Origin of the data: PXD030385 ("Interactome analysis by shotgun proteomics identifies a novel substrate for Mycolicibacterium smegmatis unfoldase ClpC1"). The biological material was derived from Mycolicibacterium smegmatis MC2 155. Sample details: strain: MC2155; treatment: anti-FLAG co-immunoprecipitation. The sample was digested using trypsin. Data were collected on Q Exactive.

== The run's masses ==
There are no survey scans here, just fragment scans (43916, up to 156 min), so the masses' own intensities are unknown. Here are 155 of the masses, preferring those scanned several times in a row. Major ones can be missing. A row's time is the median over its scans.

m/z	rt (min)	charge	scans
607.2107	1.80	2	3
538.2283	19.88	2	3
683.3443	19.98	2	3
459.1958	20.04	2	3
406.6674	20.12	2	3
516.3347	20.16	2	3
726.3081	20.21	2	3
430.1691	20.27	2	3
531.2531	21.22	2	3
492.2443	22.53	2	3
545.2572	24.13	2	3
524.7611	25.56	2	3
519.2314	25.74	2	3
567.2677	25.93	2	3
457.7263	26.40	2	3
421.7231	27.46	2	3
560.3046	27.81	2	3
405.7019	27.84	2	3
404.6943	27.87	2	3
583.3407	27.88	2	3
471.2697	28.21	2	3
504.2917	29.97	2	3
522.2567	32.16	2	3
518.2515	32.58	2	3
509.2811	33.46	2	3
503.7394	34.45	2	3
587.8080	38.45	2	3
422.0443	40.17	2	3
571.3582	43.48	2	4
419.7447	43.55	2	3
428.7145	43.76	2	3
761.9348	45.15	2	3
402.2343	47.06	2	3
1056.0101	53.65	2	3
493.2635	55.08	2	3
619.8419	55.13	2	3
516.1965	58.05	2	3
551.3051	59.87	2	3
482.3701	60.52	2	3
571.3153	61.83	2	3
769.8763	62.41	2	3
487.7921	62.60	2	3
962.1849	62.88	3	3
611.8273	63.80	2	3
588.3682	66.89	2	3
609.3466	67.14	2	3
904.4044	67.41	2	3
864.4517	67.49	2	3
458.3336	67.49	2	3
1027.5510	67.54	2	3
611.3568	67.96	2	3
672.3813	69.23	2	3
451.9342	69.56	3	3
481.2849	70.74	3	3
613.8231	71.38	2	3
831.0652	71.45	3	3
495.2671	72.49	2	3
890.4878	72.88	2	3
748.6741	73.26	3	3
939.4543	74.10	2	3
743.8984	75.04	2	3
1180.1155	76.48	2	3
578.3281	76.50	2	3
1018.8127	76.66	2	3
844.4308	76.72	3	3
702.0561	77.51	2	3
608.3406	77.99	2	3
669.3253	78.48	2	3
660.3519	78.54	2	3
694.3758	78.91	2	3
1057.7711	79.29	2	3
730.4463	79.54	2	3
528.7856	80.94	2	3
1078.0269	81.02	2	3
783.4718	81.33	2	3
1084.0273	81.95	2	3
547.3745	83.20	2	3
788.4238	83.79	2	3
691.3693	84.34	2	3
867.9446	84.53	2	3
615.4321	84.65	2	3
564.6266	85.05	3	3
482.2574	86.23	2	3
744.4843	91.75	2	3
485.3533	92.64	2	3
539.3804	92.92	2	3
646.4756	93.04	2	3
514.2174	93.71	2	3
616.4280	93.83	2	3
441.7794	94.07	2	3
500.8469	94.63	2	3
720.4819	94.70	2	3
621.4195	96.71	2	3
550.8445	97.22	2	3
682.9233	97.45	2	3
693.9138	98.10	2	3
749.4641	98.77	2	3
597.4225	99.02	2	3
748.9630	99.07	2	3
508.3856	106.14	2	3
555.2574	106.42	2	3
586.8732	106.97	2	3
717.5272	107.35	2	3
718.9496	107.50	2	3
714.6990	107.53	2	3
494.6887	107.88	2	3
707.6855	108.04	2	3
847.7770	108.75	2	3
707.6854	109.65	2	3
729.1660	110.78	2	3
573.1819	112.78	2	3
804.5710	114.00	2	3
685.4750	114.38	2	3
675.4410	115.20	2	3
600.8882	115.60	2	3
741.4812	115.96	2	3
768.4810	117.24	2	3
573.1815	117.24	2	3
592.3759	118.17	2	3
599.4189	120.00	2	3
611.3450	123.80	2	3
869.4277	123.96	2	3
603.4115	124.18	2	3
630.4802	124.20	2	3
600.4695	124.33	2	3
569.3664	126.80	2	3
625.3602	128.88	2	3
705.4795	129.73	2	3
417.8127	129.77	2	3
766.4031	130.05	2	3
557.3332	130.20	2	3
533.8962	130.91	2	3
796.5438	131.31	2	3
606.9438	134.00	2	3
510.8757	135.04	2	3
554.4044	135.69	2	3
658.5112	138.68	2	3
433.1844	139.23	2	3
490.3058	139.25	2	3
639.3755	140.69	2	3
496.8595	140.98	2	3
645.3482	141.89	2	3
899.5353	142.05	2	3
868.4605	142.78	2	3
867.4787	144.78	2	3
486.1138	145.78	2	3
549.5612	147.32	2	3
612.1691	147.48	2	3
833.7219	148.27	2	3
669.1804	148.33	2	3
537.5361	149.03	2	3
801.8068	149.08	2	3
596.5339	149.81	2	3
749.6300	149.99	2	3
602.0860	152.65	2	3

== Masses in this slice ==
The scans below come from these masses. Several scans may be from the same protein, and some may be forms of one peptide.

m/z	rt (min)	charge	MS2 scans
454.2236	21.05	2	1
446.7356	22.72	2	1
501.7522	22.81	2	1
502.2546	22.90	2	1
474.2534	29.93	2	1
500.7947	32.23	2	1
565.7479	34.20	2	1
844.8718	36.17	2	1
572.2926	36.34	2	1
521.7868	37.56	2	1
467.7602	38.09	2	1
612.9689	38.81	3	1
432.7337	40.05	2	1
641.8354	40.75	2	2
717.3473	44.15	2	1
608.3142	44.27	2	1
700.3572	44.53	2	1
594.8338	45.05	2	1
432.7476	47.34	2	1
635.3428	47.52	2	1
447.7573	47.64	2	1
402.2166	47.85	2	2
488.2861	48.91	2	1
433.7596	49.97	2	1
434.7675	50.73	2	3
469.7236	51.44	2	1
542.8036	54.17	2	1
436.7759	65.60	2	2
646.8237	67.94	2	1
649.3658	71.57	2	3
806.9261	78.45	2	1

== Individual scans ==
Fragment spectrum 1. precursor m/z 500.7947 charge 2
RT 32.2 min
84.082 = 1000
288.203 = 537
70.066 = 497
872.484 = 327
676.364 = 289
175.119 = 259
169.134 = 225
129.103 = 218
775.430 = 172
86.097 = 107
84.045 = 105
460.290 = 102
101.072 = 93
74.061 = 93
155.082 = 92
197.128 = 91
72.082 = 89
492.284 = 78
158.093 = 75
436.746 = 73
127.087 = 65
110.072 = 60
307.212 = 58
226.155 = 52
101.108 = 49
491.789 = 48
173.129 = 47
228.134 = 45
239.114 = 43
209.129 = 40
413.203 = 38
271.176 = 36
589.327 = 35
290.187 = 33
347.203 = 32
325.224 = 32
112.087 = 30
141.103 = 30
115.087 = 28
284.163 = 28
Assigned peaks: 84.082 immonium K-NH3, 70.066 immonium P, 872.484 y8, 676.364 y6, 175.119 y1, 169.134 internal-PV-CO, 775.430 y7, 86.097 immonium L/I, 84.045 immonium E-H2O, 460.290 y4, 74.061 immonium T, 197.128 internal-PV, 72.082 immonium V, 492.284 p-NH3²⁺, 158.093 y1-NH3, 436.746 y8²⁺, 307.212 b3-H2O, 226.155 b2, 101.108 a1, 491.789 p-H2O²⁺, 209.129 b2-NH3, 413.203 internal-PVSE, 589.327 y5, 347.203 y3, 325.224 b3, 112.087 immonium R-NH3, 284.163 internal-PVS
Best match: KPVSEIATR (confidence 0.99)
Protein: Nitroreductase (MSMEI_5022, I7GDL6)

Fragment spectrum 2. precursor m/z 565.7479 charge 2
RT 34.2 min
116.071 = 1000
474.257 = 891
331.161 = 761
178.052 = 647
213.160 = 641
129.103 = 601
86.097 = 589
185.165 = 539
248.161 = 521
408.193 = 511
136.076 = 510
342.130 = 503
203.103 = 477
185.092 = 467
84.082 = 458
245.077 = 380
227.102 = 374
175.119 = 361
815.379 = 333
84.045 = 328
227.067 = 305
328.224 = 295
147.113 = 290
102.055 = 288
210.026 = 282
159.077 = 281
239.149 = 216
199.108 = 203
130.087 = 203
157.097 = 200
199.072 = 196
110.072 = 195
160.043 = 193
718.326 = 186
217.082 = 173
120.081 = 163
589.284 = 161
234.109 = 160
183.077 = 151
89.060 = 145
Assigned peaks: 474.257 y4, 129.103 y1-H2O, 248.161 y2, 408.193 y7²⁺, 342.130 internal-PED, 84.082 immonium K-NH3, 245.077 b2, 815.379 y7, 84.045 immonium E-H2O, 227.067 b2-H2O, 147.113 y1, 102.055 a1, 130.087 y1-NH3, 718.326 y6, 217.082 a2, 589.284 y5
Best match: EDAPEDPETK (confidence 0.99)
Protein: Trehalose monomycolate exporter MmpL3 (mmpL3, A0QP27)

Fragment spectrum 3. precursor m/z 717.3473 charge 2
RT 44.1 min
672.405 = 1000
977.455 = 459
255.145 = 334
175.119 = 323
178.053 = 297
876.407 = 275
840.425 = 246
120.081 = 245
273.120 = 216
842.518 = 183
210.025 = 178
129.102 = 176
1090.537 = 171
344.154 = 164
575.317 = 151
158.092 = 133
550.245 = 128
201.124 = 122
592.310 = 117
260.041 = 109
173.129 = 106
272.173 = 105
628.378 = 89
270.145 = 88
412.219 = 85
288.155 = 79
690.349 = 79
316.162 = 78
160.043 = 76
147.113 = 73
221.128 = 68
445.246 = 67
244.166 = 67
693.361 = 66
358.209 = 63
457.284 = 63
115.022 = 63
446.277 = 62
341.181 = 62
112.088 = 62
Assigned peaks: 977.455 y9, 175.119 y1, 876.407 y8, 273.120 b3, 1090.537 y10, 344.154 b4, 575.317 y5, 158.092 y1-NH3, 690.349 y6, 316.162 a4, 446.277 y4, 112.088 immonium R-NH3
Best match: ASNALTGEDESAIR (confidence 0.99)
Protein: Lysylphosphatidylglycerol biosynthesis bifunctional protein LysX (lysX, A0QYV1)

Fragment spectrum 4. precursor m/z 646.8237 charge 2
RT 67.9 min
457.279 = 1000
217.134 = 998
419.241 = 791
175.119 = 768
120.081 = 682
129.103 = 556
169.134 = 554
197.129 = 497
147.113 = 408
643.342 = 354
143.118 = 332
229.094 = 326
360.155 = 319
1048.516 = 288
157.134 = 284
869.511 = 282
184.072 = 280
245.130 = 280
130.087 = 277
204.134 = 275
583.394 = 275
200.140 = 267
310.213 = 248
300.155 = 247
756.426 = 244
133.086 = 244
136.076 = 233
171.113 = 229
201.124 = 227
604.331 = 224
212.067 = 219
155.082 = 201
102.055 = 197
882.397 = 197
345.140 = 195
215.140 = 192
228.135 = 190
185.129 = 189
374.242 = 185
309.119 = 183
Assigned peaks: 217.134 a2, 120.081 immonium F, 129.103 y1-H2O, 147.113 y1, 360.155 b3, 1048.516 y9, 245.130 b2, 130.087 y1-NH3, 604.331 y5, 102.055 immonium E, 345.140 internal-TEN, 374.242 y3
Best match: PFDESITENIK (confidence 0.99)
Protein: Sulfur reduction protein DsrE (MSMEG_0572, A0QPZ5)

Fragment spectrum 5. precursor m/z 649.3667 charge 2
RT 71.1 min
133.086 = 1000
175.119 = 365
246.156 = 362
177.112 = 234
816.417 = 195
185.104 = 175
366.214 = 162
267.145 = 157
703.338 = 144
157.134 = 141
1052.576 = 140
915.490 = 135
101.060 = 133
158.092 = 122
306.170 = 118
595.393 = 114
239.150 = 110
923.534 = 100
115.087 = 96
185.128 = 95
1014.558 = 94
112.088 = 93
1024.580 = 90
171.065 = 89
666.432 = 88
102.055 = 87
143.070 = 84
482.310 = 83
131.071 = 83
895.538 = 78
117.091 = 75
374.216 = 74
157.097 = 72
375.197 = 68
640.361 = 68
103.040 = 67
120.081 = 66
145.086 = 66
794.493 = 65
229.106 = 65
Assigned peaks: 175.119 y1, 246.156 y2, 158.092 y1-NH3, 112.088 immonium R-NH3, 102.055 immonium E, 374.216 y3, 157.097 b2, 640.361 p-H2O²⁺
Best match: GVVLLDTPEQAR (confidence 0.50); PLDTAGVLREAR (confidence 0.10)
Protein: N5-carboxyaminoimidazole ribonucleotide synthase (purK, I7FHE6), if the peptide is right

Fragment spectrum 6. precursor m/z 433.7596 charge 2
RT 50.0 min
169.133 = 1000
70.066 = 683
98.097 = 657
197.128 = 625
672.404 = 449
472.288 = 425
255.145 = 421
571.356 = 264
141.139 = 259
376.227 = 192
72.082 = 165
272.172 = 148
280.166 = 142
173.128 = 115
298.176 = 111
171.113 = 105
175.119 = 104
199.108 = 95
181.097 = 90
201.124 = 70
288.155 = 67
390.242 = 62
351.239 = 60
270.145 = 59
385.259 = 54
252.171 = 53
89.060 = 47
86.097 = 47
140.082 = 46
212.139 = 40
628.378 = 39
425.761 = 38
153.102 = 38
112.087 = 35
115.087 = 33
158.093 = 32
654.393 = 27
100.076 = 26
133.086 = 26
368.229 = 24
Assigned peaks: 169.133 a2, 70.066 immonium P, 197.128 b2, 255.145 y2-NH3, 72.082 immonium V, 272.172 y2, 298.176 y5-H2O²⁺, 171.113 internal-GL, 175.119 y1, 385.259 y3, 86.097 immonium L/I, 112.087 immonium R-NH3, 158.093 y1-NH3, 368.229 y3-NH3
Best match: VPGLDLPR (confidence 0.95)
Protein: Na(+)/H(+) antiporter NhaA (nhaA, I7F9N6)

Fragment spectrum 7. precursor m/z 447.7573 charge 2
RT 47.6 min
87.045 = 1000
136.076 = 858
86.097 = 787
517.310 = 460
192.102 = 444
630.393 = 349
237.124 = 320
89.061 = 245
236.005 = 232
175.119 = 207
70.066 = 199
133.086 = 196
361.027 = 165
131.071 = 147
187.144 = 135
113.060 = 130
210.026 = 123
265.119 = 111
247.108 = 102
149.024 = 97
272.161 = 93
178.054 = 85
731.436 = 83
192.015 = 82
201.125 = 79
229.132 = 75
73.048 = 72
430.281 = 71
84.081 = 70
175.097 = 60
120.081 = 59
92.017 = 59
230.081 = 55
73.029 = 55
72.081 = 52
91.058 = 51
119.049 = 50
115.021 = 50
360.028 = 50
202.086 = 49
Assigned peaks: none
Best match: unassigned

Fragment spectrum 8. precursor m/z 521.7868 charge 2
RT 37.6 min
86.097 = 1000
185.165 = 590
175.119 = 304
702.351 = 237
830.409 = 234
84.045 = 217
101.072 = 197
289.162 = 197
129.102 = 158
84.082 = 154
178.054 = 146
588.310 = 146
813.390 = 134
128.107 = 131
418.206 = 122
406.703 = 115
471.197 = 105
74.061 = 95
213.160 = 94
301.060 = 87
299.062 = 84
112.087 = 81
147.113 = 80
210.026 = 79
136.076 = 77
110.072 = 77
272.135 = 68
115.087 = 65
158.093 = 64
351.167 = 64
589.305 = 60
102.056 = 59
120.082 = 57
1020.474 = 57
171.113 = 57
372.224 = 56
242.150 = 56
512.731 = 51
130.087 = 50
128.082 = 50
Assigned peaks: 86.097 immonium L/I, 185.165 a2, 175.119 y1, 702.351 y6, 830.409 y7, 84.045 immonium E-H2O, 101.072 immonium Q, 289.162 y2, 588.310 y5, 813.390 y7-NH3, 418.206 y3, 406.703 y7-H2O²⁺, 213.160 b2, 112.087 immonium R-NH3, 272.135 y2-NH3, 158.093 y1-NH3, 102.056 immonium E, 171.113 internal-GL, 242.150 internal-IQ
Best match: VIQNGLENR (confidence 0.99)
Protein: Trehalose monomycolate exporter MmpL3 (mmpL3, A0QP27)

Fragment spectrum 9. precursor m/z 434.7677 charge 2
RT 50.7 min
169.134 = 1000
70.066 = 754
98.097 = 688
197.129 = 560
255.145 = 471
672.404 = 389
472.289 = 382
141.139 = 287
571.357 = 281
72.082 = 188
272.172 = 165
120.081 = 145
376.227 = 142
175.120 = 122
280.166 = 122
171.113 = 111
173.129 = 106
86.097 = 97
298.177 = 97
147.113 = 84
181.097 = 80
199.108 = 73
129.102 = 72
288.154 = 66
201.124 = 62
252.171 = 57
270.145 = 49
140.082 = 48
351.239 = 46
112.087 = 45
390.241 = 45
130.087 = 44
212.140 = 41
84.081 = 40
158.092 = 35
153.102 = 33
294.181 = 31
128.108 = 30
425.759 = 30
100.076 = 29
Assigned peaks: none
Best match: unidentified

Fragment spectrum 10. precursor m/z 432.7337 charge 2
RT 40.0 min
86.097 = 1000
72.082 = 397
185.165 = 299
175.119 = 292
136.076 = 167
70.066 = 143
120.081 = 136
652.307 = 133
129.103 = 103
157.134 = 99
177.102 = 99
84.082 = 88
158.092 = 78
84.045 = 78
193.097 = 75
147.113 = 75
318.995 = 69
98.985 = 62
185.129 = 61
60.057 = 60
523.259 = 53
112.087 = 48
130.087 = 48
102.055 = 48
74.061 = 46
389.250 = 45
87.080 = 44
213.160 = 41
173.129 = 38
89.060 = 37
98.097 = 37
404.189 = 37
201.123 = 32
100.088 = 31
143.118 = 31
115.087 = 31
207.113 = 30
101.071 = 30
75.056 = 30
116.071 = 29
Assigned peaks: 86.097 immonium L/I, 72.082 immonium V, 185.165 a2, 175.119 y1, 120.081 immonium F, 652.307 y5, 158.092 y1-NH3, 84.045 immonium E-H2O, 523.259 y4, 112.087 immonium R-NH3, 102.055 immonium E, 213.160 b2
Best match: LVENSFR (confidence 0.50); LVAYDQR (confidence 0.10)
Protein: UDP-glucose/GDP-mannose dehydrogenase (MSMEI_0463, I7G3B5), if the peptide is right

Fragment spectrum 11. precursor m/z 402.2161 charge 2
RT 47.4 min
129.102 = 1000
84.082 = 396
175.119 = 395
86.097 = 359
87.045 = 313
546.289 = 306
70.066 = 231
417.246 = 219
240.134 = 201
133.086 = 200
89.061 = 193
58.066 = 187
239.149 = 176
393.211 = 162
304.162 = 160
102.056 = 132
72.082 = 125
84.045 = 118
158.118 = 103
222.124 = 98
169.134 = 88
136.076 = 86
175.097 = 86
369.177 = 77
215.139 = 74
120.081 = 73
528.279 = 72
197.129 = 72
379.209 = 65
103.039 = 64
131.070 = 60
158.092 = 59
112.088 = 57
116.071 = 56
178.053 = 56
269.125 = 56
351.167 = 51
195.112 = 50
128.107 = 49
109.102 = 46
Assigned peaks: 175.119 y1, 86.097 immonium L/I, 546.289 y4, 417.246 y3, 240.134 b3-H2O, 393.211 p-H2O²⁺, 102.056 immonium E, 84.045 immonium E-H2O, 369.177 b4-H2O, 528.279 y4-H2O, 158.092 y1-NH3, 112.088 immonium R-NH3
Best match: LSGEEIR (confidence 0.60)
Protein: Adenosine kinase (MSMEG_4270, A0R059), if the peptide is right

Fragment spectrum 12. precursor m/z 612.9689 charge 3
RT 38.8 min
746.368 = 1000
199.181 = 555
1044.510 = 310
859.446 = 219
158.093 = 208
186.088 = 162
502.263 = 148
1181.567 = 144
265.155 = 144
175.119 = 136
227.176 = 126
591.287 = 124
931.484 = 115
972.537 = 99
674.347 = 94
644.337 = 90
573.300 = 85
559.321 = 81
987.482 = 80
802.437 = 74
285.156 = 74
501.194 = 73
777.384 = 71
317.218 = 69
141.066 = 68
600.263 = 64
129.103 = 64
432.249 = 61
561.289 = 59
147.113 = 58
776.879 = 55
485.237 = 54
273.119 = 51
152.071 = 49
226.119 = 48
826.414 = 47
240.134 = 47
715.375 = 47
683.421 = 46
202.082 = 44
Assigned peaks: 1044.510 y12, 158.093 a2, 186.088 b2, 502.263 y4, 1181.567 y13, 175.119 y1, 591.287 y13²⁺, 644.337 y6, 573.300 y5, 987.482 y11, 285.156 b3, 777.384 y17²⁺ M+1, 776.879 y17²⁺, 485.237 y4-NH3, 273.119 internal-NSA, 826.414 y18²⁺, 240.134 internal-AAP, 715.375 y7
Best match: NAVNSAVHGGAGSAAAPTER (confidence 0.99)
Protein: Trehalose monomycolate exporter MmpL3 (mmpL3, A0QP27)

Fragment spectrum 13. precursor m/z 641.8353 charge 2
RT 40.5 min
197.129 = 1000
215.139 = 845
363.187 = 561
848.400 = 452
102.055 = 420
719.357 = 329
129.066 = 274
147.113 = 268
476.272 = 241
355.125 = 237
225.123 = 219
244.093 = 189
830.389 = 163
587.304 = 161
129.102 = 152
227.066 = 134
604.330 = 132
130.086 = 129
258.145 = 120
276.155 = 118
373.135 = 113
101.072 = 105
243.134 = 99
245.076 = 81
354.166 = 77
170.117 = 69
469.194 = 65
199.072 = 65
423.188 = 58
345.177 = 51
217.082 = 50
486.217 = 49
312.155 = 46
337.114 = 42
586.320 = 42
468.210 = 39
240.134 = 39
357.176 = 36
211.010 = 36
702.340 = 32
Assigned peaks: none
Best match: unassigned

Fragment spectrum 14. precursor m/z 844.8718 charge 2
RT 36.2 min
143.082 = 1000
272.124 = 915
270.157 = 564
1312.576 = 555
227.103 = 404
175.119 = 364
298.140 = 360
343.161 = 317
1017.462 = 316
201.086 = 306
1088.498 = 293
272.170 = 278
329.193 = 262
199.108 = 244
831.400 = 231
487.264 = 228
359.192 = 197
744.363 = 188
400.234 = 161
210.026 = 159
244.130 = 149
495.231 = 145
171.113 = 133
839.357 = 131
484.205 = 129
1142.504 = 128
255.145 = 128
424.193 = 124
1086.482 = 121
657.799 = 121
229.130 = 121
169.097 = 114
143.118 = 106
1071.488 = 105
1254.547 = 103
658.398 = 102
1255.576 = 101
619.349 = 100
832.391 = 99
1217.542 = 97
Assigned peaks: none
Best match: no confident match

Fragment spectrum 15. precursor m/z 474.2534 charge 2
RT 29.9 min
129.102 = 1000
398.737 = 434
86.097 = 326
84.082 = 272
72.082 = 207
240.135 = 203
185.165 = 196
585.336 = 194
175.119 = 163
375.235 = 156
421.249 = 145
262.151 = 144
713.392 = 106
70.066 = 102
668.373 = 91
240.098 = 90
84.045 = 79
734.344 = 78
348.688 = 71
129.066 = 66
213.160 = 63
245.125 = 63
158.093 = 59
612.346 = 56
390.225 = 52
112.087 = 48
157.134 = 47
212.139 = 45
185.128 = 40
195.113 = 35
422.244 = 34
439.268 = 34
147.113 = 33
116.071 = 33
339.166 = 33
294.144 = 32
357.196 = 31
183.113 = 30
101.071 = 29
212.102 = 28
Assigned peaks: 86.097 immonium L/I, 72.082 immonium V, 185.165 a2, 175.119 y1, 262.151 y2, 734.344 y7, 213.160 b2, 245.125 y2-NH3, 158.093 y1-NH3, 112.087 immonium R-NH3
Best match: VIATANDSR picked at isotope +1 (confidence 0.40)
Protein: ESX-1 secretion system protein EccA1 (eccA1, A0QNI9), if the peptide is right

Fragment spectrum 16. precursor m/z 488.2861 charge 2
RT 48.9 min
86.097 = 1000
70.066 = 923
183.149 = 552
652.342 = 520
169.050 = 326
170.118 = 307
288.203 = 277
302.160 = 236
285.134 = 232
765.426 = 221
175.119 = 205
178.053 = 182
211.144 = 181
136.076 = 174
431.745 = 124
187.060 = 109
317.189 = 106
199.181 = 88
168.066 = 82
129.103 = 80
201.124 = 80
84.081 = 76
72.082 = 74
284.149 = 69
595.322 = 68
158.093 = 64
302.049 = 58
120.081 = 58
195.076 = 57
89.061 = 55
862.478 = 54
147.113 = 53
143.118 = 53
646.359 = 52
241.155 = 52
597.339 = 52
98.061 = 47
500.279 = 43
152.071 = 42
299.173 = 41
Assigned peaks: 86.097 immonium L/I, 70.066 immonium P, 183.149 a2, 652.342 y6, 765.426 y7, 175.119 y1, 211.144 b2, 136.076 immonium Y, 431.745 y8²⁺, 595.322 y5, 158.093 y1-NH3, 862.478 y8
Best match: IPIGGIYSR (confidence 0.99)
Protein: ESX-1 secretion system protein EccA1 (eccA1, A0QNI9)

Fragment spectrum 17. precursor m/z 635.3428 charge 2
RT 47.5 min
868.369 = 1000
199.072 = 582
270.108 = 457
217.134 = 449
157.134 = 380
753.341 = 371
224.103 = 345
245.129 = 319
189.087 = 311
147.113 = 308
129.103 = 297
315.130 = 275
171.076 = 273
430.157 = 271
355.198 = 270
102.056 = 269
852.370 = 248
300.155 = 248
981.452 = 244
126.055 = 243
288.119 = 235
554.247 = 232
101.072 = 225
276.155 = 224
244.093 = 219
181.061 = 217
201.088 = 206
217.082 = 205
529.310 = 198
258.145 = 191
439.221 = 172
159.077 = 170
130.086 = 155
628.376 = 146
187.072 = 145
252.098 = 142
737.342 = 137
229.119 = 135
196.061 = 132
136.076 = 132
Assigned peaks: 102.056 a1, 300.155 b3, 101.072 immonium Q, 201.088 b2, 529.310 y5, 628.376 y6
Best match: EAVVQDVPGVTR (confidence 0.45)
Protein: GTPase Der (engA, I7FF59), if the peptide is right

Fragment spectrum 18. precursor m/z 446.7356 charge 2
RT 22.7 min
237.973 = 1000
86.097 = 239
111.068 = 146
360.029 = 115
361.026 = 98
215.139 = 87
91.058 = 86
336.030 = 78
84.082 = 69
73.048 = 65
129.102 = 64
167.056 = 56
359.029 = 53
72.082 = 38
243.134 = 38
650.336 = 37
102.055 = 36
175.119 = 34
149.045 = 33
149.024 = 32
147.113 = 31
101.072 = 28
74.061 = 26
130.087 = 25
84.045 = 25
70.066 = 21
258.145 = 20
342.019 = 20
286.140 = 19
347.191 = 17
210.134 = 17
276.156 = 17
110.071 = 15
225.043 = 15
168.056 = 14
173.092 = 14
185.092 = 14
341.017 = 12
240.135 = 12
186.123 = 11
Assigned peaks: 86.097 immonium L/I, 215.139 a2, 84.082 immonium K-NH3, 129.102 y1-H2O, 243.134 b2, 650.336 y6, 102.055 immonium E, 147.113 y1, 74.061 immonium T, 130.087 y1-NH3, 84.045 immonium E-H2O, 258.145 y2-H2O, 347.191 y3, 276.156 y2
Best match: LETTTAEK (confidence 0.98)
Protein: ESX-1 secretion system protein EccA1 (eccA1, A0QNI9)

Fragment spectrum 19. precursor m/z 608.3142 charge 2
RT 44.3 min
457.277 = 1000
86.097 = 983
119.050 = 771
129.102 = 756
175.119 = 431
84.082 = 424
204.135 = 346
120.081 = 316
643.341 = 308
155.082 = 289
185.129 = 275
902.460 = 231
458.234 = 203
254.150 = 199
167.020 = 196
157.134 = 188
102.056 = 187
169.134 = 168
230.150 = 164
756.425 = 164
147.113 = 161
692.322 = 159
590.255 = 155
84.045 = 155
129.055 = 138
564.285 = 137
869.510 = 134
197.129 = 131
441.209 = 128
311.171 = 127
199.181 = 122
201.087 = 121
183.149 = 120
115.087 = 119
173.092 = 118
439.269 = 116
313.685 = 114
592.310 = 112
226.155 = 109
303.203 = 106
Assigned peaks: 86.097 immonium L/I, 175.119 y1, 185.129 b2, 902.460 y8, 157.134 a2, 102.056 immonium E, 692.322 y6, 84.045 immonium E-H2O
Best match: LAEPLDETTAR (confidence 0.90)
Protein: Glucose-6-phosphate 1-dehydrogenase (zwf, I7G198)

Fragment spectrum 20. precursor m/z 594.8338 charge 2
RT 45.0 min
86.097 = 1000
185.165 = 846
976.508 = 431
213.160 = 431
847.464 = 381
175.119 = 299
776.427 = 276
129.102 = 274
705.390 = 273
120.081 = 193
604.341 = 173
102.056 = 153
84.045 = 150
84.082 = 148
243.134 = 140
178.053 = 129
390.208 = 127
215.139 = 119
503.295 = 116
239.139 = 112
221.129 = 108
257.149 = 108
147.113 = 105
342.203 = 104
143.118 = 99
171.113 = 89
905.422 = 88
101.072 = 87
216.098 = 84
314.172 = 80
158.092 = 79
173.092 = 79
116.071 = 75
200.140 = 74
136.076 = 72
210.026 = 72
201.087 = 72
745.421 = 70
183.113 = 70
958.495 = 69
Assigned peaks: 86.097 immonium L/I, 185.165 a2, 976.508 y9, 213.160 b2, 847.464 y8, 175.119 y1, 776.427 y7, 705.390 y6, 604.341 y5, 102.056 immonium E, 84.045 immonium E-H2O, 243.134 internal-LE, 390.208 y3, 215.139 internal-TL, 503.295 y4, 342.203 b3, 101.072 immonium Q, 216.098 internal-SQ, 314.172 internal-LEA, 158.092 y1-NH3, 173.092 internal-AT, 201.087 internal-EA, 958.495 y9-H2O
Best match: VLEAATTLSQR (confidence 0.99)
Protein: ESX-1 secretion system protein EccA1 (eccA1, A0QNI9)

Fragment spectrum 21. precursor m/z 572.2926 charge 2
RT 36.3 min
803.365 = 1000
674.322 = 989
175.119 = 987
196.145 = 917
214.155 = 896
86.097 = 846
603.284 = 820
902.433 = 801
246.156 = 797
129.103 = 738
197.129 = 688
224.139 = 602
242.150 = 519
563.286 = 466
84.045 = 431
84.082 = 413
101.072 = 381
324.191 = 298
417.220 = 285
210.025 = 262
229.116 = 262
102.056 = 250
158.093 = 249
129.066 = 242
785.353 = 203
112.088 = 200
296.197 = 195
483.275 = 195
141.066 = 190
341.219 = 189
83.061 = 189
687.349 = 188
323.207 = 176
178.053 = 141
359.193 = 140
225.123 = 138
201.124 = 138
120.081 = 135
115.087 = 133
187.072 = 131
Assigned peaks: 803.365 y7, 674.322 y6, 175.119 y1, 214.155 a2, 86.097 immonium L/I, 603.284 y5, 902.433 y8, 224.139 b2-H2O, 242.150 b2, 563.286 p-H2O²⁺, 84.045 immonium E-H2O, 101.072 a1, 324.191 b3-NH3, 417.220 y3, 229.116 internal-VE, 102.056 immonium E, 158.093 y1-NH3, 129.066 internal-AG, 785.353 y7-H2O, 112.088 immonium R-NH3, 341.219 b3, 323.207 b3-H2O, 225.123 b2-NH3, 201.124 internal-VE-CO, 187.072 internal-GE
Best match: QLVEAGEQNR (confidence 0.99)
Protein: ESX-1 secretion system protein EccA1 (eccA1, A0QNI9)

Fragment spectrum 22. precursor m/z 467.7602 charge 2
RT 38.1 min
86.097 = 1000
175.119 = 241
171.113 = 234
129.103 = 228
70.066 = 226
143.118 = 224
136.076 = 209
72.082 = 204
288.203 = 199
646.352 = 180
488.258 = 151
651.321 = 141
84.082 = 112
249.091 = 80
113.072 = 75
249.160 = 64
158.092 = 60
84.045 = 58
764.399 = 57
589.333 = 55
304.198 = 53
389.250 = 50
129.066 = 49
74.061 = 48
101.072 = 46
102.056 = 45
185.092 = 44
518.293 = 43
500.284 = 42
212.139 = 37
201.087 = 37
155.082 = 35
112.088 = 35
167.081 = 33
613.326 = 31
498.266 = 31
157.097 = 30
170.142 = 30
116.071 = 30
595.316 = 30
Assigned peaks: 86.097 immonium L/I, 175.119 y1, 171.113 b2, 143.118 a2, 136.076 immonium Y, 72.082 immonium V, 488.258 y5, 651.321 y6, 158.092 y1-NH3, 84.045 immonium Q-NH3, 764.399 y7, 129.066 internal-GA, 101.072 immonium Q, 112.088 immonium R-NH3
Best match: AVIYGAGQR (confidence 0.99)
Protein: ESX-1 secretion system protein EccA1 (eccA1, A0QNI9)

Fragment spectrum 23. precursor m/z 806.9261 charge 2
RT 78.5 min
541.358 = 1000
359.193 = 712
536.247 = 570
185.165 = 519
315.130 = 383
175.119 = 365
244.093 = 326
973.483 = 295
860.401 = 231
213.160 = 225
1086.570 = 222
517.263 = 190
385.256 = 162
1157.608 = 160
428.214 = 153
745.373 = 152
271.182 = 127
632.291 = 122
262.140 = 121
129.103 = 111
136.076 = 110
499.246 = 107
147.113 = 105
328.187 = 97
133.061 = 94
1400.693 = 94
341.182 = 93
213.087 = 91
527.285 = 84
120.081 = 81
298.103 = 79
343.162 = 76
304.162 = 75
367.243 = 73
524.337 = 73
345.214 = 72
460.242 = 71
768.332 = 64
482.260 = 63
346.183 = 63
Assigned peaks: 359.193 y3, 185.165 a2, 315.130 internal-DQA, 244.093 internal-DQ, 973.483 y9, 860.401 y8, 213.160 b2, 1086.570 y10, 517.263 y5, 1157.608 y11, 428.214 internal-DQAL, 745.373 y7, 632.291 y6, 262.140 y2, 129.103 y1-H2O, 147.113 y1, 328.187 b3, 1400.693 y13, 341.182 y3-H2O, 213.087 internal-PD, 527.285 b5, 343.162 internal-VDQ, 460.242 y4
Best match: LVDQALLDLDGTPDK (confidence 0.99)
Protein: Enolase (eno, A0R3B8)

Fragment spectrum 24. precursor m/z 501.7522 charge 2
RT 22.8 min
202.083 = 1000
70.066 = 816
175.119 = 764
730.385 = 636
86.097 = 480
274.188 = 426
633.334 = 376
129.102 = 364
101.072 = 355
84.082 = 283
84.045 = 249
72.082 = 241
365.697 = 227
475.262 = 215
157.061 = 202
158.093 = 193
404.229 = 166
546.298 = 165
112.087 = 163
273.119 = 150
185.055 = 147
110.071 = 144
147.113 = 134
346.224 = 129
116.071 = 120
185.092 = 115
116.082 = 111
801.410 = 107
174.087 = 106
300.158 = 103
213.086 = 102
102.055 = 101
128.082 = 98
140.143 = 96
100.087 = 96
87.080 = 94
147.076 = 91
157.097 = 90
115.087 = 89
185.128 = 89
Assigned peaks: 202.083 b2, 70.066 immonium P, 175.119 y1, 730.385 y8, 633.334 y7, 365.697 y8²⁺, 475.262 y5, 158.093 y1-NH3, 404.229 y4, 546.298 y6, 112.087 immonium R-NH3, 273.119 b3, 185.055 b2-NH3, 185.092 internal-PS, 801.410 y9, 174.087 a2, 157.097 internal-PS-CO
Best match: SNAPSAAGTAR (confidence 0.99)
Protein: Trehalose monomycolate exporter MmpL3 (mmpL3, A0QP27)

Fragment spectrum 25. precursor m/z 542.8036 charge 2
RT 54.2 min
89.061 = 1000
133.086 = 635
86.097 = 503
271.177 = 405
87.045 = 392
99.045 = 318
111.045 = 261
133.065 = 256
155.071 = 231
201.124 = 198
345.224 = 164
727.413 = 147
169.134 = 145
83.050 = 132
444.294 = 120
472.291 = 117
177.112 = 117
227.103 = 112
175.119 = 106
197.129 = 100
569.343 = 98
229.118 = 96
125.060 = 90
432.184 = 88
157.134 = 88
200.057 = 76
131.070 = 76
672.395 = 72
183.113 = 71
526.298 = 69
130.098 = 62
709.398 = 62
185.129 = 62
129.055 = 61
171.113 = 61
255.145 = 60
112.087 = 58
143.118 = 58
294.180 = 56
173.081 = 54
Assigned peaks: 86.097 immonium L/I, 727.413 y7, 472.291 y4, 227.103 b2-H2O, 175.119 y1, 569.343 y5, 709.398 y7-H2O, 255.145 y2-NH3, 112.087 immonium R-NH3
Best match: [+42.0106]-TTIGTPLSPR (confidence 0.90)
Protein: Formate-dependent phosphoribosylglycinamide formyltransferase (purT, A0R2Y2)

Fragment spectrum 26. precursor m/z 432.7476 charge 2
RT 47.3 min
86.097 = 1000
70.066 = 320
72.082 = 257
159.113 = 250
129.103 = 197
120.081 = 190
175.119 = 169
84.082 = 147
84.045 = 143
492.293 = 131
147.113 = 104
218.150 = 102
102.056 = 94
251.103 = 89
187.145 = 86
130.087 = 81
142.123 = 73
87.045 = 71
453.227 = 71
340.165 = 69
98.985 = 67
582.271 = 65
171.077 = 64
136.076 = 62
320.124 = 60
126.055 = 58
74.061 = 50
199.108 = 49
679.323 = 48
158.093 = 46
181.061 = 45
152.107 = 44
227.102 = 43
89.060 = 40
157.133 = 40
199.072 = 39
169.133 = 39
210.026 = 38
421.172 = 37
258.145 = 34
Assigned peaks: 86.097 immonium L/I, 129.103 y1-H2O, 120.081 immonium F, 84.082 immonium K-NH3, 147.113 y1, 218.150 y2, 187.145 a2, 130.087 y1-NH3, 320.124 internal-DFG, 74.061 immonium T, 421.172 internal-TDFG
Best match: LTDFGIAK (confidence 0.90)
Protein: non-specific serine/threonine protein kinase (pknA, I7F4E4)

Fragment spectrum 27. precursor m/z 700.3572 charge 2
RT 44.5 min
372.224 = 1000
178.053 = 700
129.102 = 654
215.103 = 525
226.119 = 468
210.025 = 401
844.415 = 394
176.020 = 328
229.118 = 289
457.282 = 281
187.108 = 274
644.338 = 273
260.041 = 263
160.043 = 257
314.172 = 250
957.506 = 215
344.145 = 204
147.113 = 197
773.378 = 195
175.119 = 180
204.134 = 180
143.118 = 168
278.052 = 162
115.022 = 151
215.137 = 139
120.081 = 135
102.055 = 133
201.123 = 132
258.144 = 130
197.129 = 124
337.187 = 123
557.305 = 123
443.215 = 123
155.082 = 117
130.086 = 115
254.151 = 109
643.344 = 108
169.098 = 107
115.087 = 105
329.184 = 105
Assigned peaks: 372.224 y3, 129.102 y1-H2O, 215.103 b2, 844.415 y8, 187.108 a2, 644.338 y6, 314.172 b3, 957.506 y9, 344.145 internal-DVE, 147.113 y1, 773.378 y7, 102.055 immonium E, 258.144 y2-NH3, 557.305 y5, 443.215 b4, 130.086 y1-NH3
Best match: VDVELAESGQPQK (confidence 0.99)
Protein: NADH ubiquinone oxidoreductase subunit 5 (MSMEG_0848, A0QQR3)

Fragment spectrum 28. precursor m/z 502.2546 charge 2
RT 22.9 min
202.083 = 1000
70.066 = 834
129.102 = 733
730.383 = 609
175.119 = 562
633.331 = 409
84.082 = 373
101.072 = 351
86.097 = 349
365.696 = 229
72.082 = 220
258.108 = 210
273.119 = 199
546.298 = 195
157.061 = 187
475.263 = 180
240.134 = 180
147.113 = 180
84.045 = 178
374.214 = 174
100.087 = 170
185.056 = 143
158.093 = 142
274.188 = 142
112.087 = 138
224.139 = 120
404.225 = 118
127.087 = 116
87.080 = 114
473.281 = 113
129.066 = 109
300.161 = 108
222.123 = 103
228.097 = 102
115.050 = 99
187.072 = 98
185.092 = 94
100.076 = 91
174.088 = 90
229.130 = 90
Assigned peaks: 202.083 b2, 70.066 immonium P, 730.383 y8, 175.119 y1, 633.331 y7, 101.072 internal-AG-CO, 365.696 y8²⁺, 273.119 b3, 546.298 y6, 475.263 y5, 185.056 b2-NH3, 158.093 y1-NH3, 112.087 immonium R-NH3, 404.225 y4, 129.066 internal-AG, 185.092 internal-PS, 174.088 a2, 229.130 y2-NH3
Best match: SNAPSAAGTAR picked at isotope +1 (confidence 0.99)
Protein: Trehalose monomycolate exporter MmpL3 (mmpL3, A0QP27)

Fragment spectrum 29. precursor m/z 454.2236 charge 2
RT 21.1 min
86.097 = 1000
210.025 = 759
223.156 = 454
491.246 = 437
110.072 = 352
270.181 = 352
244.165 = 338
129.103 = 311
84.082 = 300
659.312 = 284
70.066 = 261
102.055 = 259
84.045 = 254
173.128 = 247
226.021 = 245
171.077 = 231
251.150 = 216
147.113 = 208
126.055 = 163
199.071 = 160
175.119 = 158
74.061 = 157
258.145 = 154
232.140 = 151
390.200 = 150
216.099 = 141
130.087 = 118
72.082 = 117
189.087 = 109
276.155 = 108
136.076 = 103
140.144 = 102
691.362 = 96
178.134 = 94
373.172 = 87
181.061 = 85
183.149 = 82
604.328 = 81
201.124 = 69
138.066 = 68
Assigned peaks: 86.097 immonium L/I, 491.246 y4, 129.103 y1-H2O, 84.082 immonium K-NH3, 102.055 a1, 84.045 immonium E-H2O, 147.113 y1, 199.071 b2-H2O, 74.061 immonium T, 258.145 y2-H2O, 390.200 y3, 130.087 y1-NH3, 189.087 a2, 276.155 y2, 691.362 y6, 373.172 y3-NH3, 604.328 y5
Best match: ESSLTNEK (confidence 0.99)
Protein: Extracellular solute-binding protein, family protein 1 (MSMEG_3111, A0QWY8)

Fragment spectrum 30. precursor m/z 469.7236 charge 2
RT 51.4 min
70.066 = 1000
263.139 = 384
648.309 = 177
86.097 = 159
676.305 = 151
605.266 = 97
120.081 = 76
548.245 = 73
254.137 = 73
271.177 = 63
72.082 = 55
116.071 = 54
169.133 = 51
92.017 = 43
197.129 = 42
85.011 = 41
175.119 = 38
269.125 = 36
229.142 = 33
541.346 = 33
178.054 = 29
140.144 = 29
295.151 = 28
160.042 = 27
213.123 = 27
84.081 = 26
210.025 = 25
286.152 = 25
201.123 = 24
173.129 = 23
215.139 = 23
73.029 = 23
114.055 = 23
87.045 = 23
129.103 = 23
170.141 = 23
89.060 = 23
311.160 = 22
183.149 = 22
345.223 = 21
Assigned peaks: 70.066 immonium P, 263.139 y2, 648.309 a6, 676.305 b6, 605.266 b5, 120.081 immonium F, 548.245 b4, 269.125 b2-NH3, 286.152 b2
Best match: ERFDGAPF (confidence 0.95)
Protein: Nitroreductase (MSMEI_5022, I7GDL6)

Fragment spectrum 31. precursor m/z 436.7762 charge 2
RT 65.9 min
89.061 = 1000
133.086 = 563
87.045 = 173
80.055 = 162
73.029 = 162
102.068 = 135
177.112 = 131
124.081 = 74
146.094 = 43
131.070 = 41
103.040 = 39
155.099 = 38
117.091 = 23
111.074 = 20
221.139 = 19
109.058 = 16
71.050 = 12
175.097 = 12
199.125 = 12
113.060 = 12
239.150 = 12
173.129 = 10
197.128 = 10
Assigned peaks: none
Best match: no reliable match

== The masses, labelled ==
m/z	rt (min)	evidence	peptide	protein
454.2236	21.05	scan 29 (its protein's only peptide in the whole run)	ESSLTNEK	Extracellular solute-binding protein, family protein 1 (A0QWY8) (rests on one peptide)
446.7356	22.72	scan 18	LETTTAEK	eccA1
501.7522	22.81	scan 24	SNAPSAAGTAR	mmpL3
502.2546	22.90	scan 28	SNAPSAAGTAR picked at isotope +1	mmpL3
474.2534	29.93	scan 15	VIATANDSR picked at isotope +1 (only a guess)	eccA1, if the peptide is right
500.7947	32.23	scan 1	KPVSEIATR	Nitroreductase (I7GDL6)
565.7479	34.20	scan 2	EDAPEDPETK	mmpL3
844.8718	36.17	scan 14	unknown	-
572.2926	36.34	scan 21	QLVEAGEQNR	eccA1
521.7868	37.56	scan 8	VIQNGLENR	mmpL3
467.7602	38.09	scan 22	AVIYGAGQR	eccA1
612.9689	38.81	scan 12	NAVNSAVHGGAGSAAAPTER	mmpL3
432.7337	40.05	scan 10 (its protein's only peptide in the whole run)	LVENSFR (only a guess)	UDP-glucose/GDP-mannose dehydrogenase (I7G3B5), if the peptide is right (rests on one peptide)
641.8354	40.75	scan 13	unknown	-
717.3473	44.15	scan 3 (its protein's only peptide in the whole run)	ASNALTGEDESAIR	lysX (rests on one peptide)
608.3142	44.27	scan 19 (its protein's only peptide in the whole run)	LAEPLDETTAR	zwf (rests on one peptide)
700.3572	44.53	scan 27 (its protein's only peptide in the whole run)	VDVELAESGQPQK	NADH ubiquinone oxidoreductase subunit 5 (A0QQR3) (rests on one peptide)
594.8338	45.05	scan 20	VLEAATTLSQR	eccA1
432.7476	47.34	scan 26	LTDFGIAK	pknA
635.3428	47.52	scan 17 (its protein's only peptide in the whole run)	EAVVQDVPGVTR (only a guess)	engA, if the peptide is right (rests on one peptide)
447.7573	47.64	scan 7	unknown	-
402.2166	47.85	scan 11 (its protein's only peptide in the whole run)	LSGEEIR (uncertain)	Adenosine kinase (A0R059), if the peptide is right (rests on one peptide)
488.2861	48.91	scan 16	IPIGGIYSR	eccA1
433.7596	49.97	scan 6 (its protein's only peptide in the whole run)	VPGLDLPR	nhaA (rests on one peptide)
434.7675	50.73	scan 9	unknown	-
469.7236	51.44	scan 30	ERFDGAPF	Nitroreductase (I7GDL6)
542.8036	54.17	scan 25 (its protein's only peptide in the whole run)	[+42.0106]-TTIGTPLSPR	purT (rests on one peptide)
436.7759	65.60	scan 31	unknown	-
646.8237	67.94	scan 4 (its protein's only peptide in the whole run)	PFDESITENIK	Sulfur reduction protein DsrE (A0QPZ5) (rests on one peptide)
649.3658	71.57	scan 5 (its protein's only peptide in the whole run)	GVVLLDTPEQAR (uncertain)	purK, if the peptide is right (rests on one peptide)
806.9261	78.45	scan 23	LVDQALLDLDGTPDK	eno

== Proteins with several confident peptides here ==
- Scans 1 and 30: 2 peptides of Nitroreductase (MSMEI_5022, I7GDL6). These scans cover residues 201-217 of its 217 residues.
- Scans 2, 8, 12, 24 and 28: 4 peptides of Trehalose monomycolate exporter MmpL3 (mmpL3, A0QP27). These scans cover residues 515-523, 806-816, 852-871 and 986-995 of its 1013 residues.
- Scans 16, 18, 20, 21 and 22: 5 peptides of ESX-1 secretion system protein EccA1 (eccA1, A0QNI9). These scans cover residues 83-91, 141-149, 253-260, 495-505 and 524-533 of its 574 residues. Scan 15 may belong here too.